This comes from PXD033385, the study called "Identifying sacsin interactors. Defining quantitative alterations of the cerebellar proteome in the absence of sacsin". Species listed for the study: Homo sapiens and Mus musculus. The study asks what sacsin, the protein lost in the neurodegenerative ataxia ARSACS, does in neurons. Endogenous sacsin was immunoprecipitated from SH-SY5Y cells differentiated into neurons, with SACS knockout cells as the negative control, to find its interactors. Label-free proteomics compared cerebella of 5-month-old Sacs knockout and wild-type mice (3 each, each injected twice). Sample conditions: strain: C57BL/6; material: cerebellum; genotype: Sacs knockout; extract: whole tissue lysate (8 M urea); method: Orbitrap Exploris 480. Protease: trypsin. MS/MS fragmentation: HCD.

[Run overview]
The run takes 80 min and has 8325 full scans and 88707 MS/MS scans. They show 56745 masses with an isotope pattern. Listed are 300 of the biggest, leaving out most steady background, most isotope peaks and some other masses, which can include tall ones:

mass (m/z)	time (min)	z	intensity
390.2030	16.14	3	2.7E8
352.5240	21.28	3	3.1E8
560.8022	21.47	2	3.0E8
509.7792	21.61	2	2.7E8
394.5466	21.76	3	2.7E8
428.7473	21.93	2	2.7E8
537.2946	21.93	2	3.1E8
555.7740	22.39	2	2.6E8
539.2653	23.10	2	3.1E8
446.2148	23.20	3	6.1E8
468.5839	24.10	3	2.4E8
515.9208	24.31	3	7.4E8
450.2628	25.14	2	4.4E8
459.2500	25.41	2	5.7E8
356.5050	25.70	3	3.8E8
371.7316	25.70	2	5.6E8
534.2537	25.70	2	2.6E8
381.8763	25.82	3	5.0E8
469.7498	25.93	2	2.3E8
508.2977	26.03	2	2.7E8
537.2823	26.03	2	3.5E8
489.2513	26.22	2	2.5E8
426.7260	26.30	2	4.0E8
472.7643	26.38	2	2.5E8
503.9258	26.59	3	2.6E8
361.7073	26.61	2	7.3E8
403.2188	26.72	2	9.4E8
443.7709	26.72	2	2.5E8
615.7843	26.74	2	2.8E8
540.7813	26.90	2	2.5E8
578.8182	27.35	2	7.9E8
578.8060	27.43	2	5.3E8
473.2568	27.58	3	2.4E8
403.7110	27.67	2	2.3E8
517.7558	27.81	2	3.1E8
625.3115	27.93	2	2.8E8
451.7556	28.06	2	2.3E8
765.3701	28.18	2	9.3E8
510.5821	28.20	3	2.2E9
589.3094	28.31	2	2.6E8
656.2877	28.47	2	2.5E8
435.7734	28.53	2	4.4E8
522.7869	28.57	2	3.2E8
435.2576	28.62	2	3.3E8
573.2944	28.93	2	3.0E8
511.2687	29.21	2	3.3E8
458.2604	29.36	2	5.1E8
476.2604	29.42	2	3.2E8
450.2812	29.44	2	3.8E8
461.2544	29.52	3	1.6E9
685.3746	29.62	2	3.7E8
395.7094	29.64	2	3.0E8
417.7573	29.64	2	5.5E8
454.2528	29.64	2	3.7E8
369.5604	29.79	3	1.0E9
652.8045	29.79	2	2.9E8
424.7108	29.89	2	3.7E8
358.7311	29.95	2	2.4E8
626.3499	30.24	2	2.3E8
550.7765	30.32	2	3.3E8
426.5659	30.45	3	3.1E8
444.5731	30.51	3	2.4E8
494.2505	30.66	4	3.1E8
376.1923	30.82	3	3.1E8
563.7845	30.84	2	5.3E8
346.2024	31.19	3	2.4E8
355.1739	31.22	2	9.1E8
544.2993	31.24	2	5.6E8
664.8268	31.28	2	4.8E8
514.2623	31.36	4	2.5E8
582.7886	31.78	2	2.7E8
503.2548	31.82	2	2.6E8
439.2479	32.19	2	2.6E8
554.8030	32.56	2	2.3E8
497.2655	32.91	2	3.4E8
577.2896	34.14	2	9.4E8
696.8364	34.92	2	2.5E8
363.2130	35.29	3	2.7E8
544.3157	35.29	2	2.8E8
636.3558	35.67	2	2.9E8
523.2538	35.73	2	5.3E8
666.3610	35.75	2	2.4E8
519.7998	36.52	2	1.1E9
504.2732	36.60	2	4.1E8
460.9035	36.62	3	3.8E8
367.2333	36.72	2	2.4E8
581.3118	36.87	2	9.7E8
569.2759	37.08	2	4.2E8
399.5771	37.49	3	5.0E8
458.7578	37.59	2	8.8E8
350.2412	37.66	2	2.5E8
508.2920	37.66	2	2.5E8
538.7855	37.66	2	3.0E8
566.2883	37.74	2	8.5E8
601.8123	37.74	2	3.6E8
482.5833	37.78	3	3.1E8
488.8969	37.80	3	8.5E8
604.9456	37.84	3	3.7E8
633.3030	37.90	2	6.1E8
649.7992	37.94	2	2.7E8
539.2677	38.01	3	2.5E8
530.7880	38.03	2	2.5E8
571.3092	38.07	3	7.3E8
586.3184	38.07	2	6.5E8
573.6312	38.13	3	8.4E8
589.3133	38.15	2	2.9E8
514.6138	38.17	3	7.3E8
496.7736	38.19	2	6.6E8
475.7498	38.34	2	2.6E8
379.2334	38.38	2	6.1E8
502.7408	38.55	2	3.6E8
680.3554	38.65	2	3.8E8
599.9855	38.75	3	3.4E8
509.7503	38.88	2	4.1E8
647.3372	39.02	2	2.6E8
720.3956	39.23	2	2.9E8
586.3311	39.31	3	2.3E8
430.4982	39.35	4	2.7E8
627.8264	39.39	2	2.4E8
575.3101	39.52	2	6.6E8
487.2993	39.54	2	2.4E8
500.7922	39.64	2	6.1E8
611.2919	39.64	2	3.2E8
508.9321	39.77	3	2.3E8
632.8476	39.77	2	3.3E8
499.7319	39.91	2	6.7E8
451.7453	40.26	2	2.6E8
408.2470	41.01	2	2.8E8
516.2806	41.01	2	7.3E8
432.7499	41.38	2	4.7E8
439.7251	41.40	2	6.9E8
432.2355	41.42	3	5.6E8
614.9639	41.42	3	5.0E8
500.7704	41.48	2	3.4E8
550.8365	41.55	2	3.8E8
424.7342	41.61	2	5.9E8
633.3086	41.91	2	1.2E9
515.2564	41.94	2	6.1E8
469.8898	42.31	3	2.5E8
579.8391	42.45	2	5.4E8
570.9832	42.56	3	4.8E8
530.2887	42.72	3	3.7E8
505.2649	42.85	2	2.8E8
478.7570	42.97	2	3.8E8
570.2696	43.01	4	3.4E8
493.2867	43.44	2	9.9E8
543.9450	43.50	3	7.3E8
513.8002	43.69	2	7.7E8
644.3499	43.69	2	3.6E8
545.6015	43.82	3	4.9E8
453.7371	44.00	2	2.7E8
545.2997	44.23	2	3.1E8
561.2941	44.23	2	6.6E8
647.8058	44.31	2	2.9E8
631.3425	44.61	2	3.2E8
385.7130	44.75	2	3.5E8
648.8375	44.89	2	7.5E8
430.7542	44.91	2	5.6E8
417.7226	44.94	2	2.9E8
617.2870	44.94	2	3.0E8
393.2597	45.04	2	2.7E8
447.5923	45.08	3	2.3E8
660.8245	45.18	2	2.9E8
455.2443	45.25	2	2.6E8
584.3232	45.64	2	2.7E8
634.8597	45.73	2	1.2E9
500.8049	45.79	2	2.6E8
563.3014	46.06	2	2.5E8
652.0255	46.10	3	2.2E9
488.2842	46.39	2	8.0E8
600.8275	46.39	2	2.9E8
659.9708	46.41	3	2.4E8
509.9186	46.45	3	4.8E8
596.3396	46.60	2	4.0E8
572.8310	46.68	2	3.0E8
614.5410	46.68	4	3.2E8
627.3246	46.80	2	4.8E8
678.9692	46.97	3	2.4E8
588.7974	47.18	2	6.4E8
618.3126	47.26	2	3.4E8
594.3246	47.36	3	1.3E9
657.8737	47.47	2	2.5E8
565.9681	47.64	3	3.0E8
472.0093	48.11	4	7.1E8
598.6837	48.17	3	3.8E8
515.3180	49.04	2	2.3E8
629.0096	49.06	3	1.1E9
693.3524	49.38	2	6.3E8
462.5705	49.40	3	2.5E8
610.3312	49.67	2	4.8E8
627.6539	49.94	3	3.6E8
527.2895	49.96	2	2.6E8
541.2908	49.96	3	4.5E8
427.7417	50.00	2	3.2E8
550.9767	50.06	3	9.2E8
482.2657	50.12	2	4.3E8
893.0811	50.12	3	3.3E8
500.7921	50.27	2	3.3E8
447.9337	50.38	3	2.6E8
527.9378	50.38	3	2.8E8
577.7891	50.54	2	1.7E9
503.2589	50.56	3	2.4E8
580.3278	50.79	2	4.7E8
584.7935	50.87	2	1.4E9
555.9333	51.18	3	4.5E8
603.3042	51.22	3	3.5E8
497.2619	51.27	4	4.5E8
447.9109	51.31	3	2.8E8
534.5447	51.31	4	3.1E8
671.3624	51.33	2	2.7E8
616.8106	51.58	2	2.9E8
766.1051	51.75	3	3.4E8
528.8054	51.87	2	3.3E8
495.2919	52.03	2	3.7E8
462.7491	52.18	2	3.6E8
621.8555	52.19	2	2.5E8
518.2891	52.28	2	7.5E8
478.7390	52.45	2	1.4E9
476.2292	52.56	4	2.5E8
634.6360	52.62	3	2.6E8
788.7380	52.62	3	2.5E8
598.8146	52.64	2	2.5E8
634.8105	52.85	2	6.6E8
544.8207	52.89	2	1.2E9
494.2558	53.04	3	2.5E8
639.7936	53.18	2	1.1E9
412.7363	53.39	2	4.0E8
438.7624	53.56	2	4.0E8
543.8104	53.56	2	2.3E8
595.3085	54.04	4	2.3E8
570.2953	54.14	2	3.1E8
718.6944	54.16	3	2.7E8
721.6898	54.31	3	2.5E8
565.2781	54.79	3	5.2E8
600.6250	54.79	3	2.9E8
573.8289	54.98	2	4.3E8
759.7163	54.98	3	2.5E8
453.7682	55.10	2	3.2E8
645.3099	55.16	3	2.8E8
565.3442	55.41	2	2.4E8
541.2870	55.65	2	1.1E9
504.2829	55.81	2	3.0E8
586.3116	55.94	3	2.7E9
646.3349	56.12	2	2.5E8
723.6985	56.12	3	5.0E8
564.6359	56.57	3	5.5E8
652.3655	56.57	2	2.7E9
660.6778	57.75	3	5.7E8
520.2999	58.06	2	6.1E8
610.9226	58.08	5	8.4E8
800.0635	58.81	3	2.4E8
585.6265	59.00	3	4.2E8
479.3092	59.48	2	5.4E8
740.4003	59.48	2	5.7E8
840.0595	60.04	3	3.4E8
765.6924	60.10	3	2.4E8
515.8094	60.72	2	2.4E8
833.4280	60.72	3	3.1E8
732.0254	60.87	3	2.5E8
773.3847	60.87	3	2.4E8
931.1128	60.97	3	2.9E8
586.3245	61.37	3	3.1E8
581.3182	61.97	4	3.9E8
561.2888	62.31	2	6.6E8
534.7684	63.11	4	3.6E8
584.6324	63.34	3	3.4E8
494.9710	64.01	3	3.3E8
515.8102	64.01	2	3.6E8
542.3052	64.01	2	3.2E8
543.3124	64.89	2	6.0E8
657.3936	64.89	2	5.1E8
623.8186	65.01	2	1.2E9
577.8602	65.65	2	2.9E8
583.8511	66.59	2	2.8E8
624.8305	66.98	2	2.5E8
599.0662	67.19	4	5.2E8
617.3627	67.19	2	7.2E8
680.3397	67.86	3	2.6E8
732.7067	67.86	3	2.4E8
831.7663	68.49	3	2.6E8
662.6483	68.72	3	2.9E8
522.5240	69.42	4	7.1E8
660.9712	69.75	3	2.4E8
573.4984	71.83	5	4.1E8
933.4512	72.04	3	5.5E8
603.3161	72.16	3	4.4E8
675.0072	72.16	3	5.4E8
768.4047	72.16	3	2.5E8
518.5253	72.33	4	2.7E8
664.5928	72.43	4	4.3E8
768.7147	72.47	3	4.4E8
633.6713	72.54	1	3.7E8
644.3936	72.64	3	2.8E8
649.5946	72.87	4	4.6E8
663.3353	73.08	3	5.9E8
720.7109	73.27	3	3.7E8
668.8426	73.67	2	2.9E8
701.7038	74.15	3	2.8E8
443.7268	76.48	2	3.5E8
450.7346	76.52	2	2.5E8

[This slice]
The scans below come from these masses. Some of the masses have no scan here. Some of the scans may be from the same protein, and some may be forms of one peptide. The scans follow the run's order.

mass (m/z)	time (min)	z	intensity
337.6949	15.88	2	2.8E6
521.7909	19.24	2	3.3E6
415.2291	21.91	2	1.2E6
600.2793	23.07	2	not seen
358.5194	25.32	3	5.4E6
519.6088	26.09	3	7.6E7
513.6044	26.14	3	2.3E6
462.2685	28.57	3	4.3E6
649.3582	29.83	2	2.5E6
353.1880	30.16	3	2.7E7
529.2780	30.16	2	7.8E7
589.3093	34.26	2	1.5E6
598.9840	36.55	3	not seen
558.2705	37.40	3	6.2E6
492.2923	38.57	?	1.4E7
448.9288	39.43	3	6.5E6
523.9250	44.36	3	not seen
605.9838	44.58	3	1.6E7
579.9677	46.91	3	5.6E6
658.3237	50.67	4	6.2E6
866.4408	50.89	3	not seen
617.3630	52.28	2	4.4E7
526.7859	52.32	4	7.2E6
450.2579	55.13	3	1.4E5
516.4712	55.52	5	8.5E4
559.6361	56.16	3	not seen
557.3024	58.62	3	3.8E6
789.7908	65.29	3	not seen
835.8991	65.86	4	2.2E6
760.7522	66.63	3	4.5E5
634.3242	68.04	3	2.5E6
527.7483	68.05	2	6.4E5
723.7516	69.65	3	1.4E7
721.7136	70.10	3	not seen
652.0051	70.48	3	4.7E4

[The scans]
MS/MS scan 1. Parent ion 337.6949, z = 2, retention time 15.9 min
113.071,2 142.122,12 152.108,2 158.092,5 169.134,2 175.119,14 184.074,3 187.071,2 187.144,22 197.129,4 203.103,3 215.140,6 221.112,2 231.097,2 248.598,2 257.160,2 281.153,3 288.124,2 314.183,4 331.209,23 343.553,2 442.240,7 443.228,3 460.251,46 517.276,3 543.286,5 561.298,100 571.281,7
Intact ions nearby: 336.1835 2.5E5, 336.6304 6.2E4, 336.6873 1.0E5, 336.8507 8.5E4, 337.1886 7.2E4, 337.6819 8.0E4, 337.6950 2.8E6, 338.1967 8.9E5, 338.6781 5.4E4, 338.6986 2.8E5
Ion assignments: y(5) (460.251), y(6) +T (561.298), y(6)++ (281.153), b(2) +IT (215.140), y(3)-H2O (314.183), y(5)-NH3 (443.228), y(6)-H2O (543.286), b(2)-H2O (197.129), a(2) (187.144)
Matches:
#1 ITGANAK (prob. 0.35)
Source protein: EH domain-containing protein 3 (Ehd3, Q9QXY6) (or a close relative), if the peptide is right

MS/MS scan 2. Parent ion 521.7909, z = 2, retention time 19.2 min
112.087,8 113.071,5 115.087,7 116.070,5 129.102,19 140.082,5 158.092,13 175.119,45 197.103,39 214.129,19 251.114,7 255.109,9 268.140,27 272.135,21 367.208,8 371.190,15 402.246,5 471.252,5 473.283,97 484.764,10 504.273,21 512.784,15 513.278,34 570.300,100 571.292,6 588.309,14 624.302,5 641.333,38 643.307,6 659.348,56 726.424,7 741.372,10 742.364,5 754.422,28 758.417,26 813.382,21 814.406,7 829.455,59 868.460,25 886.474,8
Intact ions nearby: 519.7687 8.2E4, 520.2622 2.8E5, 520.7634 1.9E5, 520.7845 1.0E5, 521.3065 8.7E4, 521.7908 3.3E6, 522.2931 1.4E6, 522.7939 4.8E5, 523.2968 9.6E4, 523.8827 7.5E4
Ion assignments: y(1) +R (175.119), y(3) +LN (402.246), y(4) +A (473.283), y(5) +D (588.309), y(6) +A (659.348), y(7) +V (758.417), y(8) +A (829.455), b(2) +GR (214.129), b(6) (570.300), b(7) +A (641.333), b(8) +L (754.422), b(9) +N (868.460), y(1)-NH3 (158.092), y(2)-NH3 (272.135), y(9)-NH3++ (484.764), b(2)-NH3 (197.103), b(3)-NH3 (268.140), b(4)-NH3 (367.208), a(8) (726.424), prec-H2O++ (512.784), prec-NH3++ (513.278), internal ADAL (371.190), R-NH3 immonium (112.087)
Matches:
#1 GRAVADALNR (prob. 0.99)
Source protein: Microtubule-associated protein 6 (Map6, Q7TSJ2)

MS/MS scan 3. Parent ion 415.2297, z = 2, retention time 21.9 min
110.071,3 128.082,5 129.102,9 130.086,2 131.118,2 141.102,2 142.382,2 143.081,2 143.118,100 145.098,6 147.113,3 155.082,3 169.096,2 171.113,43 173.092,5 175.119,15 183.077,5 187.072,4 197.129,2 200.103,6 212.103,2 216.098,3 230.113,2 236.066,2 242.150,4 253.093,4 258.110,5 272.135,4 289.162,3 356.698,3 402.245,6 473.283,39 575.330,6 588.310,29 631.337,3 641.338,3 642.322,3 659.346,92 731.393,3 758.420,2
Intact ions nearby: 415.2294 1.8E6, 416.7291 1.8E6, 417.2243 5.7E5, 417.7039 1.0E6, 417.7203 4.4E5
Compared with scan 2, this peptide measures about 213.12 Da lighter. Shared peaks include that scan's y(1), y(3), y(4), y(5), y(6) and y(7).
Ion assignments: y(1) +R (175.119), y(2) +N (289.162), y(3) +L (402.245), y(4) +A (473.283), y(5) +D (588.310), y(6) +A (659.346), y(7) +V (758.420), b(2) +AV (171.113), b(3) +A (242.150), y(2)-NH3 (272.135), y(6)-H2O (641.338), y(6)-NH3 (642.322), a(2) (143.118), internal AD (187.072), internal ADA (258.110)
Matches:
#1 AVADALNR (prob. 0.99)
Source protein: Microtubule-associated protein 6 (Map6, Q7TSJ2)

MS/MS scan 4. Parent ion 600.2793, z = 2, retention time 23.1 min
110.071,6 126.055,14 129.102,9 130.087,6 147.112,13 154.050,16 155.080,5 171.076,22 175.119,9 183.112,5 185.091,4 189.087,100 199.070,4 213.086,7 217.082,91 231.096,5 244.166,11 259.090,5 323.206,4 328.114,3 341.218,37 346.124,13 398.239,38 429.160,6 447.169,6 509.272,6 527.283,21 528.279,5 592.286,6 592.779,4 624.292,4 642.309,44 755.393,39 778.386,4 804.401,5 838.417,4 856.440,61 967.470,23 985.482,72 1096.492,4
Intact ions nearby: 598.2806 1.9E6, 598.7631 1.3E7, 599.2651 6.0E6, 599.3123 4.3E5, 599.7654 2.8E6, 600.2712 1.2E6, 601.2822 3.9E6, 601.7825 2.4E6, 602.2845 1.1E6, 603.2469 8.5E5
Ion assignments: none
Matches: not identified

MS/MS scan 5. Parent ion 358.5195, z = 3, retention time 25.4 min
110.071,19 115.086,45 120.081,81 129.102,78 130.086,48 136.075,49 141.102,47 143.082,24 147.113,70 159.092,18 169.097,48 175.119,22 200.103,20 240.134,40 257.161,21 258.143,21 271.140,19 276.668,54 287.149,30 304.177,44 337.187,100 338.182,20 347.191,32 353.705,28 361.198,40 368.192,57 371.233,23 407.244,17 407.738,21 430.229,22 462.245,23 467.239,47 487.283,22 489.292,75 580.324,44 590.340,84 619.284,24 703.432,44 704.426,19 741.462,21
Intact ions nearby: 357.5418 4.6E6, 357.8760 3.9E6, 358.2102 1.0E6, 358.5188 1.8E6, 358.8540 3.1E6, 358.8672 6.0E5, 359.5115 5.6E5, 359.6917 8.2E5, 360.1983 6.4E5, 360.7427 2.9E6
Ion assignments: y(1) +K (147.113), y(3) +AE (347.191), b(2) +FR (304.177), b(3) +Y (467.239), b(4) +L (580.324), y(1)-H2O (129.102), y(1)-NH3 (130.086), y(2)-H2O (258.143), y(4)-CH4SO (430.229), b(2)-NH3 (287.149), prec-CH4SO+++ (337.187), F immonium (120.081), Y immonium (136.075)
Matches:
#1 FRYLM(ox)AEK (prob. 0.99)
Source protein: L-lactate dehydrogenase B chain (Ldhb, P16125)

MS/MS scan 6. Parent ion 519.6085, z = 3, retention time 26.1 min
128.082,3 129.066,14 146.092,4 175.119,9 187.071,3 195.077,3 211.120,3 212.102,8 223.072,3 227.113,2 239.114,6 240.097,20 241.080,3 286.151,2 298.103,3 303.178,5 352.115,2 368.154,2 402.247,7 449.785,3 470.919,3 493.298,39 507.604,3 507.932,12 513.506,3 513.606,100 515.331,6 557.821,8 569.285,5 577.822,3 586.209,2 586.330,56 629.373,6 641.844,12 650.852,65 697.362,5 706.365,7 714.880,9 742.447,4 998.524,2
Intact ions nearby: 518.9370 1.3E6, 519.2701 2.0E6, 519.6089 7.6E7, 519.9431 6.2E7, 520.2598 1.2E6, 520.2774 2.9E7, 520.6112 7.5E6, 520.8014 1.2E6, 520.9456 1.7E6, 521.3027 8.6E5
Ion assignments: y(1) +R (175.119), y(2) +Q (303.178), y(3) +V (402.247), y(4) +L (515.331), y(5) +N (629.373), y(7)++ +RL (449.785), y(8)++ +S (493.298), y(9)++ +E (557.821), y(10)++ +G (586.330), y(11)++ +E (650.852), y(12)++ +Q (714.880), y(2)-NH3 (286.151), y(10)-NH3++ (577.822), y(11)-H2O++ (641.844), y(12)-NH3++ (706.365), b(2)-H2O (239.114), b(2)-NH3 (240.097), b(3)-H2O (368.154), b(10)-H2O++ (569.285), prec-H2O+++ (513.606), internal EG (187.071)
Matches:
#1 QQEGESRLNLVQR (prob. 0.99)
Source protein: L-lactate dehydrogenase B chain (Ldhb, P16125) (or a close relative)

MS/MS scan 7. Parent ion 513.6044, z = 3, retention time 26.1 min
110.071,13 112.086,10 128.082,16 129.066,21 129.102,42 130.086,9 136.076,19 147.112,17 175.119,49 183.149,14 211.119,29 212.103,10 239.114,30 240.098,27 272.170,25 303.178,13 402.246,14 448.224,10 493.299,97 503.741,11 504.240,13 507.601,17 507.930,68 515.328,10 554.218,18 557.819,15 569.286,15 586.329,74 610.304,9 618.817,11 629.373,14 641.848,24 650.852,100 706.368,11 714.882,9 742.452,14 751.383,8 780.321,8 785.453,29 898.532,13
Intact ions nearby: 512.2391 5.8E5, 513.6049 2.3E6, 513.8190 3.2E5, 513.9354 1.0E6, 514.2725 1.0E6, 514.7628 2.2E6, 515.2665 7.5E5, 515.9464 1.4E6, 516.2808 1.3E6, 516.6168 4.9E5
Ion assignments: none
Matches: not identified

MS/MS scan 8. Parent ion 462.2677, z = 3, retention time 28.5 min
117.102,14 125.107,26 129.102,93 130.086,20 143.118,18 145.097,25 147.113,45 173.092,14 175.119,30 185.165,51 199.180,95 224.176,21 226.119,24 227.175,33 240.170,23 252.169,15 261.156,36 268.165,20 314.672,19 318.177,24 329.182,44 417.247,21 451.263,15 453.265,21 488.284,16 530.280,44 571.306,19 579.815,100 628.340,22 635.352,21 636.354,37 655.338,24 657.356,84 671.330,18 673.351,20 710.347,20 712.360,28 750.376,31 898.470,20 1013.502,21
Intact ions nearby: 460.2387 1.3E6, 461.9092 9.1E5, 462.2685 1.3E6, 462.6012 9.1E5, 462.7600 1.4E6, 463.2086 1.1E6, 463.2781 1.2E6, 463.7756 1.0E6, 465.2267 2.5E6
Ion assignments: y(1) +K (147.113), y(2) +N (261.156), y(10)++ (530.280), y(11)++ +V (579.815), y(12)++ +L (636.354), b(2) +LL (227.175), y(1)-H2O (129.102), y(1)-NH3 (130.086), y(11)-NH3++ (571.306), a(2) (199.180)
Matches:
#1 LLVADRINGTANK (prob. 0.90)
Source protein: CUGBP, Elav-like family member 2 (Celf2, A0AAA9WVX7)

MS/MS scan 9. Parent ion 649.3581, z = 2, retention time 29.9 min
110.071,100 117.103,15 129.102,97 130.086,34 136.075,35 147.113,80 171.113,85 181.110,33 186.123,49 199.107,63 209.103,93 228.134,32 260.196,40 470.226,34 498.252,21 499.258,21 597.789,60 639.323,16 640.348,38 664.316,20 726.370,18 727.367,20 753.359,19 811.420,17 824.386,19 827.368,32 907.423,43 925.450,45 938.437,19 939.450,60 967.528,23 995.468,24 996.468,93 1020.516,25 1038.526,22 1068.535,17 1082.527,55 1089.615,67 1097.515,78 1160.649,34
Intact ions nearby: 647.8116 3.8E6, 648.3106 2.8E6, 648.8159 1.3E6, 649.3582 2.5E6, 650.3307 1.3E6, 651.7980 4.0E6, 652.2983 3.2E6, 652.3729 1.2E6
Ion assignments: y(1) +K (147.113), y(2) +L (260.196), y(10) (1089.615), y(11) +A (1160.649), b(2) +HA (209.103), b(7) (753.359), b(8) +A (824.386), b(9) +T (925.450), b(10) +I (1038.526), y(1)-H2O (129.102), y(1)-NH3 (130.086), b(9)-H2O (907.423), b(10)-H2O (1020.516), a(2) (181.110), prec-H2O++ (640.348), internal VA (171.113), H immonium (110.071)
Matches:
#1 HASQETVATILK (prob. 0.99)
Source protein: InaD-like protein (Patj, Q63ZW7)

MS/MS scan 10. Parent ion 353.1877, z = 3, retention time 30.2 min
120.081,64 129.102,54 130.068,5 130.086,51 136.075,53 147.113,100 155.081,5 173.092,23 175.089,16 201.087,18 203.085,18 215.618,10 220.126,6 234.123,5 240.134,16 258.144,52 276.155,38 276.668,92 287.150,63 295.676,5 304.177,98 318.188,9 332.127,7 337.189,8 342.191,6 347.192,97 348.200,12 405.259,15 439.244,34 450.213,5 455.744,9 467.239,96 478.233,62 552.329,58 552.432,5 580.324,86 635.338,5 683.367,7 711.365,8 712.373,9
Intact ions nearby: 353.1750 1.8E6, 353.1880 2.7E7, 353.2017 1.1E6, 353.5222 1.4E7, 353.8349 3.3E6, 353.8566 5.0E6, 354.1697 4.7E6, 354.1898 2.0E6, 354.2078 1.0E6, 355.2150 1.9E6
Compared with scan 5, the neutral mass is about 16.00 Da lighter. Shared peaks include scan 5's b(2), b(3), b(4), y(1) and y(3).
Ion assignments: y(1) +K (147.113), y(2) +E (276.155), y(3) +A (347.192), y(4) +M (478.233), y(7)++ +RYL (455.744), b(2) +FR (304.177), b(3) +Y (467.239), b(3)++ (234.123), b(4) +L (580.324), b(5) +M (711.365), y(1)-H2O (129.102), y(1)-NH3 (130.086), y(2)-H2O (258.144), y(2)-NH3++ (130.068), b(2)-NH3 (287.150), b(3)-NH3 (450.213), a(3) (439.244), a(4) (552.329), a(5) (683.367), internal AE-CO (173.092), internal MA-CO (175.089), internal AE (201.087), internal MA (203.085), internal MAE (332.127), F immonium (120.081), Y immonium (136.075)
Matches:
#1 FRYLMAEK (prob. 0.99)
Source protein: L-lactate dehydrogenase B chain (Ldhb, P16125)

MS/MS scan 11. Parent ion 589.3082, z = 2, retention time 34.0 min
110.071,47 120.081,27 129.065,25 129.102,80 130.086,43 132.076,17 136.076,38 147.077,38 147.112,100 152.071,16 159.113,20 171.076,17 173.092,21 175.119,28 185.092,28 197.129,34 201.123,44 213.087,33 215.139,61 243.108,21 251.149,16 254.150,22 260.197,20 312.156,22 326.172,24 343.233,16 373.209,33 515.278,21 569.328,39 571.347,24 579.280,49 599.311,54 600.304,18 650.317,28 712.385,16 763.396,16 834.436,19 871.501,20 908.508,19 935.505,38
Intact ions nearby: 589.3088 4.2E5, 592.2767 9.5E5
Ion assignments: y(1) +K (147.112), y(3) +PE (373.209), y(5) +PE (599.311), y(6) +I (712.385), y(8) +PV (908.508), b(2) +DP (213.087), y(1)-H2O (129.102), y(1)-NH3 (130.086), a(2) (185.092), internal GPV (254.150)
Matches:
#1 DPGPVIPEPEK (prob. 0.99)
Source protein: Microtubule-associated protein 6 (Map6, Q7TSJ2)

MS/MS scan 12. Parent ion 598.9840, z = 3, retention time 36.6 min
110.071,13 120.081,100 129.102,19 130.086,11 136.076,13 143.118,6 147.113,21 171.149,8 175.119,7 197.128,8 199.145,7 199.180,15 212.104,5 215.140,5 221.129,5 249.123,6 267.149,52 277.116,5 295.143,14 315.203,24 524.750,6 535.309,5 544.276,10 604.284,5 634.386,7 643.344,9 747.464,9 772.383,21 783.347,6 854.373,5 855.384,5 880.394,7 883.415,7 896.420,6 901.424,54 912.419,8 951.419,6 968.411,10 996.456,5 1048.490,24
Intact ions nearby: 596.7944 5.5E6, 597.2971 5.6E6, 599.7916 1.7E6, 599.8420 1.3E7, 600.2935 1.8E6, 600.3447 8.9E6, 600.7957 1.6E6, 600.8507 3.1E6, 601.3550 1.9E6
Ion assignments: y(1) +R (175.119), y(4) +HEY (604.284), y(6) +FE (880.394), y(7) +A (951.419), y(8) +P (1048.490), y(8)++ (524.750), b(4) (535.309), b(5) +V (634.386), b(6) +L (747.464), H immonium (110.071), F immonium (120.081), Y immonium (136.076)
Matches:
#1 RHQLVLPAFEHEYR (prob. 0.99)
Source protein: mRNA (2'-O-methyladenosine-N(6)-)-methyltransferase (Pcif1, P59114)

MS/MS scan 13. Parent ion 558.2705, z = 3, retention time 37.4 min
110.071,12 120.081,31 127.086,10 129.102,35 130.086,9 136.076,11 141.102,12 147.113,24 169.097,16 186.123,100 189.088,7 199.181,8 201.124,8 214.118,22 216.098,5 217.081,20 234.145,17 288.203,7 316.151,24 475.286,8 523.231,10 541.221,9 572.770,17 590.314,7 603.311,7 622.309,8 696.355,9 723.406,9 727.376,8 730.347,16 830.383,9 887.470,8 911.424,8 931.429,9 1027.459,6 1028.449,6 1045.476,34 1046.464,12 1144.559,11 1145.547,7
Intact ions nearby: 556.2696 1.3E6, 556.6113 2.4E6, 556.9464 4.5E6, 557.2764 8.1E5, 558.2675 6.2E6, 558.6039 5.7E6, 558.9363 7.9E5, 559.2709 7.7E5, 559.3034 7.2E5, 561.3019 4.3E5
Ion assignments: y(1) +K (147.113), y(2) +S (234.145), y(5) +AGI (475.286), y(6) +D (590.314), y(7) +H (727.376), y(8) +C (830.383), y(9) +T (931.429), y(10) +N (1045.476), y(10)++ (523.231), y(11)++ +V (572.770), y(12)++ +V (622.309), y(14)++ +TD (730.347), b(2) +NV (214.118), y(1)-H2O (129.102), y(1)-NH3 (130.086), y(10)-H2O (1027.459), y(10)-NH3 (1028.449), a(2) (186.123), internal TD-CO (189.088), internal VT (201.124), internal NT (216.098), internal TD (217.081), internal VTD (316.151), H immonium (110.071)
Matches:
#1 NVTDVVNTCHDAGISK (prob. 0.99)
Source protein: RNA-splicing ligase RtcB homolog (Rtcb, Q99LF4)

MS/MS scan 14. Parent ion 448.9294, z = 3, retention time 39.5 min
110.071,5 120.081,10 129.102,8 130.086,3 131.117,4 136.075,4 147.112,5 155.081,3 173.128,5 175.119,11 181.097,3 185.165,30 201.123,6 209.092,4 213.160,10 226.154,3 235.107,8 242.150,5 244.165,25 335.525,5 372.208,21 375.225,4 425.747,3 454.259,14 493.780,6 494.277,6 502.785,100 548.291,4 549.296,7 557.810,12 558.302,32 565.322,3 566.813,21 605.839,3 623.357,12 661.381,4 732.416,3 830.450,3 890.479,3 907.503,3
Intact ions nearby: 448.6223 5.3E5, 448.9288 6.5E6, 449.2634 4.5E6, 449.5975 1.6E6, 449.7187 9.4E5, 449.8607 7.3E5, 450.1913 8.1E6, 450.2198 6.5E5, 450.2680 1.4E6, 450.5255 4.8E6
Ion assignments: y(1) +R (175.119), y(4) +FSR (565.322), y(6)++ +AL (375.225), y(7)++ +T (425.747), y(8) +G (907.503), y(8)++ (454.259), y(9)++ +P (502.785), y(9)+++ (335.525), y(10)++ +Q (566.813), y(11)++ +L (623.357), b(2) +VL (213.160), y(4)-NH3 (548.291), y(5)-NH3 (661.381), y(6)-NH3 (732.416), y(8)-NH3 (890.479), y(9)-H2O++ (493.780), y(9)-NH3++ (494.277), y(10)-H2O++ (557.810), y(10)-NH3++ (558.302), a(2) (185.165), internal PG (155.081), internal FS (235.107), internal LQ (242.150), F immonium (120.081)
Matches:
#1 VLQPGTALFSRR (prob. 0.99)
Source protein: Guanine nucleotide exchange factor MSS4 (Rabif, Q91X96)

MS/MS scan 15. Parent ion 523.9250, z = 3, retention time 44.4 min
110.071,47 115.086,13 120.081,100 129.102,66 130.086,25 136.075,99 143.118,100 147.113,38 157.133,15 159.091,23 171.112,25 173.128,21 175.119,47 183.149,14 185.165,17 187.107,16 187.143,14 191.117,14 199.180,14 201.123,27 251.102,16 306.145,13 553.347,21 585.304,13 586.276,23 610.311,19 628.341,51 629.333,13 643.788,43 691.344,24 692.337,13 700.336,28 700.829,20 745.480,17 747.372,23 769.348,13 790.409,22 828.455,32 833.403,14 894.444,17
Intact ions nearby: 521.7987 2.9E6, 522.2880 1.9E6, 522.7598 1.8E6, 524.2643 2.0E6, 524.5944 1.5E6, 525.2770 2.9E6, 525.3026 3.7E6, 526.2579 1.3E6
Ion assignments: y(1) +K (147.113), y(4) +C(cam)FR (610.311), y(5) +H (747.372), y(6) +F (894.444), y(8)++ +YN (586.276), y(9)++ +D (643.788), y(10)++ +I (700.336), b(2) +GL (171.112), y(1)-H2O (129.102), y(1)-NH3 (130.086), a(2) (143.118), H immonium (110.071), F immonium (120.081), Y immonium (136.075)
Matches:
#1 GLIDYNFHC(cam)FRK (prob. 0.99)
Source protein: Ras-related GTP-binding protein C (Rragc, Q99K70) (or a close relative)

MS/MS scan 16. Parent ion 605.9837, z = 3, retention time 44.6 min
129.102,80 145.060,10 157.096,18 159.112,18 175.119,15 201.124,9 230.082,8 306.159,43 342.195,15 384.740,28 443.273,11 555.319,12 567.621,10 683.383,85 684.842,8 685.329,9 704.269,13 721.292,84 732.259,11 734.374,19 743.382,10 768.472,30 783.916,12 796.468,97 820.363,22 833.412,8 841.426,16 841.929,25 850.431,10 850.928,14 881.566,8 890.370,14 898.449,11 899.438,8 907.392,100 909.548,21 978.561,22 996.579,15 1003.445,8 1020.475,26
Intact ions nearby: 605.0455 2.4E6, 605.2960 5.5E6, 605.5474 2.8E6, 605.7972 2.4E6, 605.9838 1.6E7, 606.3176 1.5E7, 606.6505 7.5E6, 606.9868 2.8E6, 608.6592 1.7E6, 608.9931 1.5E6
Ion assignments: y(1) +R (175.119), y(2) +M (306.159), y(6) (721.292), y(7) +V (820.363), y(8) +S (907.392), y(9) +L (1020.475), b(5) (555.319), b(6) +Q (683.383), b(6)++ (342.195), b(7) +I (796.468), b(8) +L (909.548), b(9) +S (996.579), y(6)-NH3 (704.269), y(8)-NH3 (890.370), y(9)-NH3 (1003.445), a(7) (768.472), internal LS (201.124)
Matches:
#1 LIRGDQILSVNGEDMR (prob. 0.99)
Source protein: InaD-like protein (Patj, Q63ZW7)

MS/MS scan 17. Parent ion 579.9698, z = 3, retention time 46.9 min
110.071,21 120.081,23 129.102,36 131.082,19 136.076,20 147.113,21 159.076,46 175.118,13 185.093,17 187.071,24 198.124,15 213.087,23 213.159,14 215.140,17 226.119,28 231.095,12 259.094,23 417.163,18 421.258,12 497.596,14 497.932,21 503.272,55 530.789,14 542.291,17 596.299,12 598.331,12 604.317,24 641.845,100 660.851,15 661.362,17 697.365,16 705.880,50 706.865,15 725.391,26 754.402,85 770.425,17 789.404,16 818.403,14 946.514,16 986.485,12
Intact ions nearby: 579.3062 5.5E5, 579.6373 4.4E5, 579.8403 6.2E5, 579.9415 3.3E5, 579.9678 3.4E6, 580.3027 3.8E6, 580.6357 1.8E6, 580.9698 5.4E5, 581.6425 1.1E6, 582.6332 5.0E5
Ion assignments: y(1) +R (175.118), y(3) +VF (421.258), y(10)++ (598.331), y(11)++ +S (641.845), y(12)++ +Q (705.880), y(13)++ +P (754.402), y(13)+++ (503.272), b(2) +ET (231.095), y(12)-NH3++ (697.365), b(2)-H2O (213.087), F immonium (120.081)
Matches:
#1 ETPQSLAFTRGEVFR (prob. 0.90)
Source protein: Tight junction protein 2 (Tjp2, Q9Z0U1)

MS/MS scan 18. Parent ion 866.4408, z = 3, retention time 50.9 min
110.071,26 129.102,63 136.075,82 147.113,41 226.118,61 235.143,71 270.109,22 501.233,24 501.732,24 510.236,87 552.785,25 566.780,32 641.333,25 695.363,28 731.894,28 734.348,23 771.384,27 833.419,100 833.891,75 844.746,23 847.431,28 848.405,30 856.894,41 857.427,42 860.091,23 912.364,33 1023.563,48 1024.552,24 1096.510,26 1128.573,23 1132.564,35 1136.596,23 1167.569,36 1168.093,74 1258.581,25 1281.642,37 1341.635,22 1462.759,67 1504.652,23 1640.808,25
Ion assignments: y(1) +K (147.113), y(9) (1023.563), y(14) (1462.759), y(14)++ (731.894), b(7) (771.384), b(9)++ +TM(ox) (510.236), b(10) +I (1132.564), b(10)++ (566.780), y(1)-H2O (129.102), b(9)-H2O++ (501.233), b(9)-NH3++ (501.732), internal PGD (270.109), H immonium (110.071), Y immonium (136.075)
Matches:
#1 YGGRHTVTM(ox)IPGDGIGPELMLHVK at M+3 (prob. 0.60)
Source protein: Isocitrate dehydrogenase [NAD] subunit gamma 1, mitochondrial (Idh3g, P70404), if the peptide is right

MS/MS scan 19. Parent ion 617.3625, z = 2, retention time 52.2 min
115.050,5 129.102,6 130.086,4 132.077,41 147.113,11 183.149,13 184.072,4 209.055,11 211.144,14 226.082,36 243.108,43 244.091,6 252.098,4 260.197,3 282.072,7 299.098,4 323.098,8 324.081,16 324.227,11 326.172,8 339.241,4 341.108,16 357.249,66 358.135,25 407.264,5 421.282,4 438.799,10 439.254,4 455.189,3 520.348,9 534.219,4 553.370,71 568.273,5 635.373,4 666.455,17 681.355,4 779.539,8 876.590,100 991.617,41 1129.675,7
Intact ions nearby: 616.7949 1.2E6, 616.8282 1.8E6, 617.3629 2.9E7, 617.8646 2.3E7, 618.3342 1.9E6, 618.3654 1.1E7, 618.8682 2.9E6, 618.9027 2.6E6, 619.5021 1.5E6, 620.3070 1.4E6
Ion assignments: y(1) +K (147.113), y(2) +L (260.197), y(3) +P (357.249), y(5) +PV (553.370), y(6) +I (666.455), y(7) +I (779.539), y(8) +P (876.590), y(8)++ (438.799), y(9) +D (991.617), b(2) +NQ (243.108), b(3) +D (358.135), b(4) +P (455.189), b(5) +I (568.273), b(6) +I (681.355), y(1)-H2O (129.102), y(1)-NH3 (130.086), y(3)-H2O (339.241), b(2)-NH3 (226.082), b(3)-NH3 (341.108), internal PI-CO (183.149), internal PI (211.144), internal QD (244.091), internal PII (324.227), internal DPI (326.172), internal IPVP (407.264), internal PIIP (421.282), internal DPII (439.254), internal PIIPV (520.348)
Matches:
#1 NQDPIIPVPLK (prob. 0.99)
Source protein: Microtubule-associated protein 6 (Map6, Q7TSJ2)

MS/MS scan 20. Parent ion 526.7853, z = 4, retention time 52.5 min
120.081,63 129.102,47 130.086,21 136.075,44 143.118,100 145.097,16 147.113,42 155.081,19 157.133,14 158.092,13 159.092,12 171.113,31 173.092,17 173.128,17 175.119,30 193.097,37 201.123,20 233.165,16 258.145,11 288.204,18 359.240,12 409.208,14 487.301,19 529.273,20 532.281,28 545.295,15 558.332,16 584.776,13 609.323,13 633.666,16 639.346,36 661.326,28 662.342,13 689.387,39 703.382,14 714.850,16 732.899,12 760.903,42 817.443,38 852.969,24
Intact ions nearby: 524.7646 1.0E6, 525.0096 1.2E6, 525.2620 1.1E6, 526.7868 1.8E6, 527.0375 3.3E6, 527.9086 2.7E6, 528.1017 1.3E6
Ion assignments: y(1) +K (147.113), y(11)++ (703.382), y(12)++ +D (760.903), y(13)++ +L (817.443), y(13)+++ (545.295), y(14)++ +A (852.969), b(2) +AV (171.113), y(1)-H2O (129.102), y(1)-NH3 (130.086), y(2)-H2O (258.145), a(2) (143.118), F immonium (120.081)
Matches:
#1 AVQTALDEFKVERELVEK (prob. 0.90)
Source protein: RB1-inducible coiled-coil protein 1 (Rb1cc1, Q9ESK9)

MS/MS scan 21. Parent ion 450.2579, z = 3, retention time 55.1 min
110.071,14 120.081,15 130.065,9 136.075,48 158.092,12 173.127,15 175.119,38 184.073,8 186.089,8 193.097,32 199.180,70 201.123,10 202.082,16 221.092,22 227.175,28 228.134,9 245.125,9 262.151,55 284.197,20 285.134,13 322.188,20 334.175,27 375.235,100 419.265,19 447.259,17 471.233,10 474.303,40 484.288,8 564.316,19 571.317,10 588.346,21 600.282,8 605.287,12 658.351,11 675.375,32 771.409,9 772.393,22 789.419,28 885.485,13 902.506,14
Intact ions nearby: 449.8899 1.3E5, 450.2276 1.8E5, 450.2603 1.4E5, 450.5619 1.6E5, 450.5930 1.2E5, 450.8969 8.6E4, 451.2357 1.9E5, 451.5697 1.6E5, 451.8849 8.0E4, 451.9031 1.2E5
Ion assignments: y(1) +R (175.119), y(2) +S (262.151), y(3) +L (375.235), y(4) +V (474.303), y(5) +N (588.346), y(6) +S (675.375), y(7) +N (789.419), y(8) +L (902.506), b(2) +IL (227.175), b(3) +G (284.197), b(4) +Y (447.259), y(1)-NH3 (158.092), y(2)-NH3 (245.125), y(5)-NH3 (571.317), y(6)-NH3 (658.351), y(7)-H2O (771.409), y(7)-NH3 (772.393), y(8)-NH3 (885.485), a(2) (199.180), a(4) (419.265), internal LS-CO (173.127), internal NS-H2O (184.073), internal GY-CO (193.097), internal LS (201.123), internal NS (202.082), internal GY (221.092), internal LN (228.134), internal LGY (334.175), Y immonium (136.075)
Matches:
#1 ILGYLNSNVLSR (prob. 0.99)
Source protein: Sodium-dependent neutral amino acid transporter SLC6A17 (Slc6a17, Q8BJI1)

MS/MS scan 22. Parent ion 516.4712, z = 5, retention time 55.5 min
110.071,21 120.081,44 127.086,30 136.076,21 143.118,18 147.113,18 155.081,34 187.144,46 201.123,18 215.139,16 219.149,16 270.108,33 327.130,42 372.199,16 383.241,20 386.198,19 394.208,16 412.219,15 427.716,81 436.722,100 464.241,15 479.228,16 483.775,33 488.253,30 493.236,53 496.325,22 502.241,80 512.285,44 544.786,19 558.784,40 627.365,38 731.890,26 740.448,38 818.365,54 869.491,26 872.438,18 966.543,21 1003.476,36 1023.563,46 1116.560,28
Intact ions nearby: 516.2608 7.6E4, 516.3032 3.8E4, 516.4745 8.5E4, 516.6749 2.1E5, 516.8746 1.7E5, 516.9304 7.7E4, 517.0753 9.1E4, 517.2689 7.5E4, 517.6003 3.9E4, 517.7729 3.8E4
Ion assignments: y(1) +K (147.113), y(3) +HV (383.241), y(4) +L (496.325), y(5) +M (627.365), y(6) +L (740.448), y(7) +E (869.491), y(8) +P (966.543), y(8)++ (483.775), y(9) +G (1023.563), y(9)++ (512.285), y(14)++ (731.890), b(7)++ (386.198), b(8) +T (872.438), b(8)++ (436.722), b(9) +M (1003.476), b(9)++ (502.241), b(10) +I (1116.560), b(10)++ (558.784), b(8)-H2O++ (427.716), b(9)-H2O++ (493.236), internal PG-CO (127.086), internal PG (155.081), internal TV (201.123), internal PGD (270.108), internal PGDG (327.130), H immonium (110.071), Y immonium (136.076)
Matches:
#1 YGGRHTVTMIPGDGIGPELMLHVK (prob. 0.99)
Source protein: Isocitrate dehydrogenase [NAD] subunit gamma 1, mitochondrial (Idh3g, P70404)

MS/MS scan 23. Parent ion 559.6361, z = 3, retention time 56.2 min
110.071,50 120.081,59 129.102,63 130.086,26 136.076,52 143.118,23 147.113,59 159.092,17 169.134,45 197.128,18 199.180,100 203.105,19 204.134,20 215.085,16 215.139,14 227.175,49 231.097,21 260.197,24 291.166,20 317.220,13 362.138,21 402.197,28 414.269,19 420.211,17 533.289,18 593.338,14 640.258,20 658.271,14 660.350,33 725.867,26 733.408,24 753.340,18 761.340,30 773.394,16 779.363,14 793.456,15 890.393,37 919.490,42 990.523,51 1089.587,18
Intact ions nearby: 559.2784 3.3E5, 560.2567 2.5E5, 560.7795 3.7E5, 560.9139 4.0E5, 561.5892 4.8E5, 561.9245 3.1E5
Ion assignments: y(1) +K (147.113), y(2) +L (260.197), y(6) (733.408), y(7) +W (919.490), y(8) +A (990.523), y(9) +V (1089.587), y(11)++ +TE (660.350), y(12)++ +M (725.867), b(2) +LL (227.175), y(1)-H2O (129.102), y(1)-NH3 (130.086), a(2) (199.180), internal TE (231.097), internal MTE (362.138), W immonium (159.092)
Matches:
#1 LLMTEVAWTKDELK (prob. 0.99)
Source protein: Insulin-degrading enzyme (Ide, Q9JHR7)

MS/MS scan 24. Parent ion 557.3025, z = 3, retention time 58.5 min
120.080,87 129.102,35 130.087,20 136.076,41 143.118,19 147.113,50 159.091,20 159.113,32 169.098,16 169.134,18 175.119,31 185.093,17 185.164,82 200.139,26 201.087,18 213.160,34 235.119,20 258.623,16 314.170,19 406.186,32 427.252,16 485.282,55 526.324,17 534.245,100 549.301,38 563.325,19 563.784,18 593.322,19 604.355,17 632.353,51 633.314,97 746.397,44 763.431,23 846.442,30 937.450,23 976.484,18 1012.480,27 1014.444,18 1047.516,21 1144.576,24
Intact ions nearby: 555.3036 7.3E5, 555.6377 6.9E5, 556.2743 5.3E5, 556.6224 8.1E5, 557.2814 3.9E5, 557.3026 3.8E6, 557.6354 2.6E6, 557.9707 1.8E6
Ion assignments: y(1) +R (175.119), y(3) +AC(cam) (406.186), y(4) +Q (534.245), y(5) +V (633.314), y(6) +L (746.397), y(8) +TE (976.484), y(9) +A (1047.516), y(10) +P (1144.576), b(2) +VL (213.160), b(5) +AEL (526.324), y(10)-H2O++ (563.784), a(2) (185.164), internal LAE (314.170), internal LAEL (427.252)
Matches:
#1 VLAELPATELVQAC(cam)R (prob. 0.99)
Source protein: F-box only protein 2 (Fbxo2, Q80UW2)

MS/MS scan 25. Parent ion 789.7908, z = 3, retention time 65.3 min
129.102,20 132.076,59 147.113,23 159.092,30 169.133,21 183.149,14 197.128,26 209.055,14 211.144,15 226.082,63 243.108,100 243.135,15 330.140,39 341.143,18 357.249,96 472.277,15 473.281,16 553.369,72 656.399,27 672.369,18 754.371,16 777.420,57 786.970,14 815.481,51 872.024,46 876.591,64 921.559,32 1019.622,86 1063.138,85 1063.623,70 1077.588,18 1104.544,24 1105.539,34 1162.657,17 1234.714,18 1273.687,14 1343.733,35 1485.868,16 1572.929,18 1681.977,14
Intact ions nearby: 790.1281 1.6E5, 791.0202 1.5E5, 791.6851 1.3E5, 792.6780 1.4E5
Compared with scan 19, this peptide measures about 1133.64 Da heavier. The peaks in common include that scan's b(2), y(1), y(3), y(5) and y(8).
Ion assignments: y(1) +K (147.113), y(3) +PL (357.249), y(5) +PV (553.369), y(8) +PII (876.591), y(11) +N(deam)QD (1234.714), y(14) +PIK (1572.929), y(14)++ (786.970), y(15)++ +G (815.481), y(16)++ +L (872.024), y(17)++ +V (921.559), y(19)++ +PV (1019.622), y(20)++ +S (1063.138), b(2) +NQ (243.108), b(3) +S (330.140), y(1)-H2O (129.102), b(2)-NH3 (226.082), b(8)-H2O (777.420), internal PV-CO (169.133), internal PI-CO (183.149), internal PV (197.128), internal PI (211.144), internal QDP (341.143)
Matches:
#1 NQSPVVLGPIKN(deam)QDPIIPVPLK (prob. 0.75)
#2 NQSPVVLGPIKNQ(deam)DPIIPVPLK (prob. 0.20)
Source protein: Microtubule-associated protein 6 (Map6, Q7TSJ2)

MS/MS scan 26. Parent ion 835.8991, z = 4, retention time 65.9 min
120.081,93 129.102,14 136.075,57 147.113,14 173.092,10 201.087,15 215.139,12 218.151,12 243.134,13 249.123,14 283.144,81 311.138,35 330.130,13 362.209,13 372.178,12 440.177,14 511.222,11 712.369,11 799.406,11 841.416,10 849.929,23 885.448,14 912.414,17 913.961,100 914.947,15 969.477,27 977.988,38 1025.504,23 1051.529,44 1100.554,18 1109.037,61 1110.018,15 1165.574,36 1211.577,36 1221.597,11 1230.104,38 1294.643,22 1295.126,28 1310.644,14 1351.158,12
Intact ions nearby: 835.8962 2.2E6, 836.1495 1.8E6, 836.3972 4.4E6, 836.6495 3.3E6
Ion assignments: y(1) +K (147.113), y(2) +A (218.151), y(13)++ (799.406), y(14)++ +T (849.929), y(15)++ +A (885.448), y(16)++ +G (913.961), y(17)++ +Q (977.988), y(18)++ +F (1051.529), y(19)++ +D (1109.037), y(20)++ +L (1165.574), y(21)++ +E (1230.104), y(23)++ +LE (1351.158), b(2) +FY (311.138), b(3) +E (440.177), b(4) +A (511.222), y(1)-H2O (129.102), y(14)-NH3++ (841.416), y(17)-NH3++ (969.477), y(21)-NH3++ (1221.597), a(2) (283.144), internal AT (173.092), internal EA (201.087), internal EL-CO (215.139), internal EL (243.134), internal EAE (330.130), internal ELE (372.178), F immonium (120.081), Y immonium (136.075)
Matches:
#1 FYEAELEELDFQGATEESRQHINTWVAK (prob. 0.99)
Source protein: Serpin B6 (Serpinb6, Q60854)

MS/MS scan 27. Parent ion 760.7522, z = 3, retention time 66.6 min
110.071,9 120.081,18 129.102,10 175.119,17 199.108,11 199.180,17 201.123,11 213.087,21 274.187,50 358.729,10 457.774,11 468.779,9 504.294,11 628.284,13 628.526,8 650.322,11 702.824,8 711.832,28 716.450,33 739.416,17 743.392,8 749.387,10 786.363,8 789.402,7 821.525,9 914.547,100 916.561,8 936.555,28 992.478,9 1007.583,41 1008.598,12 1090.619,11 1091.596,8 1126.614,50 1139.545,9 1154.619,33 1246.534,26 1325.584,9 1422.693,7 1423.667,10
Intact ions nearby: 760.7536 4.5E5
Ion assignments: y(1) +R (175.119), y(6) (716.450), y(6)++ (358.729), y(8) +PT (914.547), y(8)++ (457.774), y(10) +PD (1126.614), b(7) (821.525), b(8) +D (936.555), b(8)++ (468.779), b(9) +A (1007.583), b(9)++ (504.294), b(10) +M(ox) (1154.619), b(10)-CH4SO (1090.619), a(2) (199.180), prec-CH4SO+++ (739.416), internal PT (199.108), internal PD (213.087), F immonium (120.081)
Matches:
#1 LLLREPVDAM(ox)PDPTPFLLAR (prob. 0.90)
Source protein: Coiled-coil domain-containing protein 92 (Ccdc92, Q8VDN4)

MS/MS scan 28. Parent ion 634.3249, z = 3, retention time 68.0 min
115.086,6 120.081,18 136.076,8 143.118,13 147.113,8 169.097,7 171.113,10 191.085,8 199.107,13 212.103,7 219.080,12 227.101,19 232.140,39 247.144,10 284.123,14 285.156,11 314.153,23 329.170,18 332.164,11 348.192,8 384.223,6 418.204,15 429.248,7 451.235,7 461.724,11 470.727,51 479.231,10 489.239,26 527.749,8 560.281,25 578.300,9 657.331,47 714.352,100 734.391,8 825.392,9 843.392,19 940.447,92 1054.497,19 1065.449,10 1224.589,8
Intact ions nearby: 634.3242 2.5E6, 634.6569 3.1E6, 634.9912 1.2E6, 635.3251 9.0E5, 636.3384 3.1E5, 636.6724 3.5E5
Ion assignments: y(2) +GR (232.140), y(4) +AD (418.204), y(5) +A (489.239), y(6) +A (560.281), y(7) +P (657.331), y(7)++ (329.170), y(8) +G (714.352), y(9) +E (843.392), y(10) +P (940.447), y(10)++ (470.727), y(11) +N (1054.497), y(11)++ (527.749), y(13) +GI (1224.589), b(2) +MS (219.080), b(3) +I (332.164), b(4) +F (479.231), b(5) +V (578.300), b(7) +VG (734.391), y(9)-H2O (825.392), y(10)-H2O++ (461.724), b(3)-H2O (314.153), a(2) (191.085), a(4) (451.235), internal GI-CO (143.118), internal PA (169.097), internal GI (171.113), internal PE-CO (199.107), internal NP (212.103), internal PE (227.101), internal FV (247.144), internal PEG (284.123), internal GIN (285.156), internal SIF (348.192), internal VGIN (384.223), F immonium (120.081)
Matches:
#1 MSIFVVGINPEGPAAADGR (prob. 0.99)
Source protein: InaD-like protein (Patj, Q63ZW7)

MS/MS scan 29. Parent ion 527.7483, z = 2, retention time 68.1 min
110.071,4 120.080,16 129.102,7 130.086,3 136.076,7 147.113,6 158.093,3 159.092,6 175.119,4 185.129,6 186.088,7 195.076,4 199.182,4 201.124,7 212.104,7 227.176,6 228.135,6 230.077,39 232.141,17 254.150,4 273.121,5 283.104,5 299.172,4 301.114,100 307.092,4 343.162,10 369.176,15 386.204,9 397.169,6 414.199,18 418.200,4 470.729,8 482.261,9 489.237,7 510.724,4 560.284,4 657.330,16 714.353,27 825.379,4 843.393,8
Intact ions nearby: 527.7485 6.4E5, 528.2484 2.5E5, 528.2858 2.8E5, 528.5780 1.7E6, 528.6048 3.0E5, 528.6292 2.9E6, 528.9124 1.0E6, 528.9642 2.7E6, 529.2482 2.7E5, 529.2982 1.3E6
Compared with scan 28, this peptide measures about 846.47 Da lighter. Shared peaks include that scan's y(2), y(4), y(5), y(6), y(7), y(8), y(9) and y(10)++.
Ion assignments: y(1) +R (175.119), y(2) +G (232.141), y(4) +AD (418.200), y(5) +A (489.237), y(6) +A (560.284), y(7) +P (657.330), y(8) +G (714.353), y(9) +E (843.393), y(10)++ +P (470.729), b(2) +NP (212.104), y(1)-NH3 (158.093), y(9)-H2O (825.379), b(2)-NH3 (195.076)
Matches:
#1 NPEGPAAADGR (prob. 0.99)
Source protein: InaD-like protein (Patj, Q63ZW7)

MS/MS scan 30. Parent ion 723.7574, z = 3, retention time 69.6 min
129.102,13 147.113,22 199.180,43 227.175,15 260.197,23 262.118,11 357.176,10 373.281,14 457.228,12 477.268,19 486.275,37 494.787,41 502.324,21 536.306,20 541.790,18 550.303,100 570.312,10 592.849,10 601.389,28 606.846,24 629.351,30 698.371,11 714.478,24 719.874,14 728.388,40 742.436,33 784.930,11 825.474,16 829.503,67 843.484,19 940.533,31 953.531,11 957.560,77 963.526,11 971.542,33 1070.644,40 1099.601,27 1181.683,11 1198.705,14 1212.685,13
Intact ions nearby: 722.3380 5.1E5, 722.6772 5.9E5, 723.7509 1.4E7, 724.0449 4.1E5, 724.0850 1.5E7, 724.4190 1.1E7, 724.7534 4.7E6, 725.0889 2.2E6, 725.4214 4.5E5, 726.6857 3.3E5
Ion assignments: y(1) +K (147.113), y(2) +L (260.197), y(3) +I (373.281), y(4) +E (502.324), y(5) +V (601.389), y(6) +I (714.478), y(7) +D (829.503), y(8) +Q (957.560), y(9) +L (1070.644), y(10) +Q (1198.705), b(2) +LL (227.175), b(5) +QHH (629.351), b(6) +I (742.436), b(7) +T (843.484), b(8) +Q (971.542), b(8)++ (486.275), b(9) +Q (1099.601), b(9)++ (550.303), b(10) +L (1212.685), b(10)++ (606.846), b(12)++ +QD (728.388), b(13)++ +I (784.930), y(1)-H2O (129.102), y(8)-NH3 (940.533), y(10)-NH3 (1181.683), y(16)-NH3++ (963.526), b(7)-H2O (825.474), b(8)-H2O (953.531), b(8)-H2O++ (477.268), b(9)-NH3++ (541.790), b(12)-NH3++ (719.874), a(2) (199.180), internal LQD (357.176), internal DIVE (457.228)
Matches:
#1 LLQHHITQQLQDIVEILK (prob. 0.90)
Source protein: Protein phosphatase 1H (Ppm1h, Q3UYC0)

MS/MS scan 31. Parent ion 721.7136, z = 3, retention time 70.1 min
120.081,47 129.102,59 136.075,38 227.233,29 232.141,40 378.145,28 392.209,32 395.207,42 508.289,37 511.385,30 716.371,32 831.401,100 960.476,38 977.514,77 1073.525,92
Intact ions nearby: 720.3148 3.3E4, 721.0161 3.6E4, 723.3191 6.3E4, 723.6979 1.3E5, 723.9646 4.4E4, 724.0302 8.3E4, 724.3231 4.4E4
Ion assignments: y(2) +GR (232.141), y(3) +Y (395.207), y(4) +L (508.289), y(8) (977.514), b(7) (831.401), b(9) +LE (1073.525), y(8)-NH3 (960.476), Y immonium (136.075)
Matches:
#1 M(ox)RIGDELLEINNQILYGR (prob. 0.90)
Source protein: InaD-like protein (Patj, Q63ZW7)

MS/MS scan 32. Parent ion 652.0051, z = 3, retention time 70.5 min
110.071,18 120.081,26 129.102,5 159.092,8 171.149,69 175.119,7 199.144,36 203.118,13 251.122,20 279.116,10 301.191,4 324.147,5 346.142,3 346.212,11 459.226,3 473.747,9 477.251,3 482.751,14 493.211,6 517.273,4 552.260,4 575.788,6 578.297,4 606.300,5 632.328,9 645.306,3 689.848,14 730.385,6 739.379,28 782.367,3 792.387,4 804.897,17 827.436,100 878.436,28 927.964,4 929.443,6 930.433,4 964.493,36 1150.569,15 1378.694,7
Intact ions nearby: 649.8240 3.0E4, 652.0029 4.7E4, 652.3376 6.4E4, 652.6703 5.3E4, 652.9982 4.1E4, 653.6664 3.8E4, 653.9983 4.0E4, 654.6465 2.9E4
Ion assignments: y(1) +R (175.119), y(5) (517.273), y(7) +NV (730.385), y(8) +P (827.436), y(9) +H (964.493), y(9)++ (482.751), y(10) +W (1150.569), y(10)++ (575.788), y(11)++ +L (632.328), y(12) +D (1378.694), y(12)++ (689.848), y(13)++ +V (739.379), y(14)++ +M (804.897), y(15)++ +F (878.436), y(16)++ +V (927.964), b(2) +VV (199.144), b(3) +F (346.212), b(4) +M (477.251), y(9)-H2O++ (473.747), a(2) (171.149), internal FM-CO (251.122), internal FM (279.116), internal WH (324.147), internal MVD (346.142), internal MVDL (459.226), internal FMVD (493.211), internal DLWH (552.260), H immonium (110.071), F immonium (120.081), W immonium (159.092)
Matches:
#1 VVFMVDLWHPNVAAAER (prob. 0.99)
Source protein: Aspartate beta-hydroxylase domain-containing protein 2 (Asphd2, Q80VP9)

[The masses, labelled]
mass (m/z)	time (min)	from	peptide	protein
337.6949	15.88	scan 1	ITGANAK (only a guess)	Ehd3 (or a close relative), if the peptide is right
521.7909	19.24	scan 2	GRAVADALNR	Map6
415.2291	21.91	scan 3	AVADALNR	Map6
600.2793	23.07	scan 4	no label	-
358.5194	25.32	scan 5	FRYLM(ox)AEK	Ldhb
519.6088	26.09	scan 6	QQEGESRLNLVQR	Ldhb (or a close relative)
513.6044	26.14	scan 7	no label	-
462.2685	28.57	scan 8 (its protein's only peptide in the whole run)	LLVADRINGTANK	Celf2 (rests on one peptide)
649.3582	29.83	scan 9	HASQETVATILK	Patj
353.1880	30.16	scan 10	FRYLMAEK	Ldhb
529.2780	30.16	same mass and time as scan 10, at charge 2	FRYLMAEK	Ldhb
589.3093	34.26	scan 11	DPGPVIPEPEK	Map6
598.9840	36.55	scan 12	RHQLVLPAFEHEYR	Pcif1
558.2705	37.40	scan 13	NVTDVVNTCHDAGISK	Rtcb
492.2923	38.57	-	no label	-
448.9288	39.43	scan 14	VLQPGTALFSRR	Rabif
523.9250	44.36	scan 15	GLIDYNFHC(cam)FRK	Rragc (or a close relative)
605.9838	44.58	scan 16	LIRGDQILSVNGEDMR	Patj
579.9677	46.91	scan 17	ETPQSLAFTRGEVFR	Tjp2
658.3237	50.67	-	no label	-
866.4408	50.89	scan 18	YGGRHTVTM(ox)IPGDGIGPELMLHVK at M+3 (uncertain)	Idh3g, if the peptide is right
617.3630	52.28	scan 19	NQDPIIPVPLK	Map6
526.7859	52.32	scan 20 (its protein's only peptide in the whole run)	AVQTALDEFKVERELVEK	Rb1cc1 (rests on one peptide)
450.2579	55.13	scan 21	ILGYLNSNVLSR	Slc6a17
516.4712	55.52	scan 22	YGGRHTVTMIPGDGIGPELMLHVK	Idh3g
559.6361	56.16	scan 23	LLMTEVAWTKDELK	Ide
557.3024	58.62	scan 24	VLAELPATELVQAC(cam)R	Fbxo2
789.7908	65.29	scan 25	NQSPVVLGPIKN(deam)QDPIIPVPLK (site uncertain)	Map6
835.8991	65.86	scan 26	FYEAELEELDFQGATEESRQHINTWVAK	Serpinb6
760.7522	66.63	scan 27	LLLREPVDAM(ox)PDPTPFLLAR	Ccdc92
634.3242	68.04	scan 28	MSIFVVGINPEGPAAADGR	Patj
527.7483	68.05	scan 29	NPEGPAAADGR	Patj
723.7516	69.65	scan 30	LLQHHITQQLQDIVEILK	Ppm1h
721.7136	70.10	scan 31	M(ox)RIGDELLEINNQILYGR	Patj
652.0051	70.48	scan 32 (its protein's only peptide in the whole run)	VVFMVDLWHPNVAAAER	Asphd2 (rests on one peptide)

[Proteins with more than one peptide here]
- Scans 2, 3, 11, 19 and 25: 5 peptides of Microtubule-associated protein 6 (Map6, Q7TSJ2). These scans cover residues 407-416, 718-728 and 830-851 of its 906 residues.
- Scans 5, 6 and 10: 2 peptides of L-lactate dehydrogenase B chain (Ldhb, P16125). These scans cover residues 101-113 and 171-178 of its 334 residues. 1 of the peptides could also come from a close relative.
- Scans 9, 16, 28, 29 and 31: 5 peptides of InaD-like protein (Patj, Q63ZW7). These scans cover residues 1268-1304 and 1609-1636 of its 1834 residues.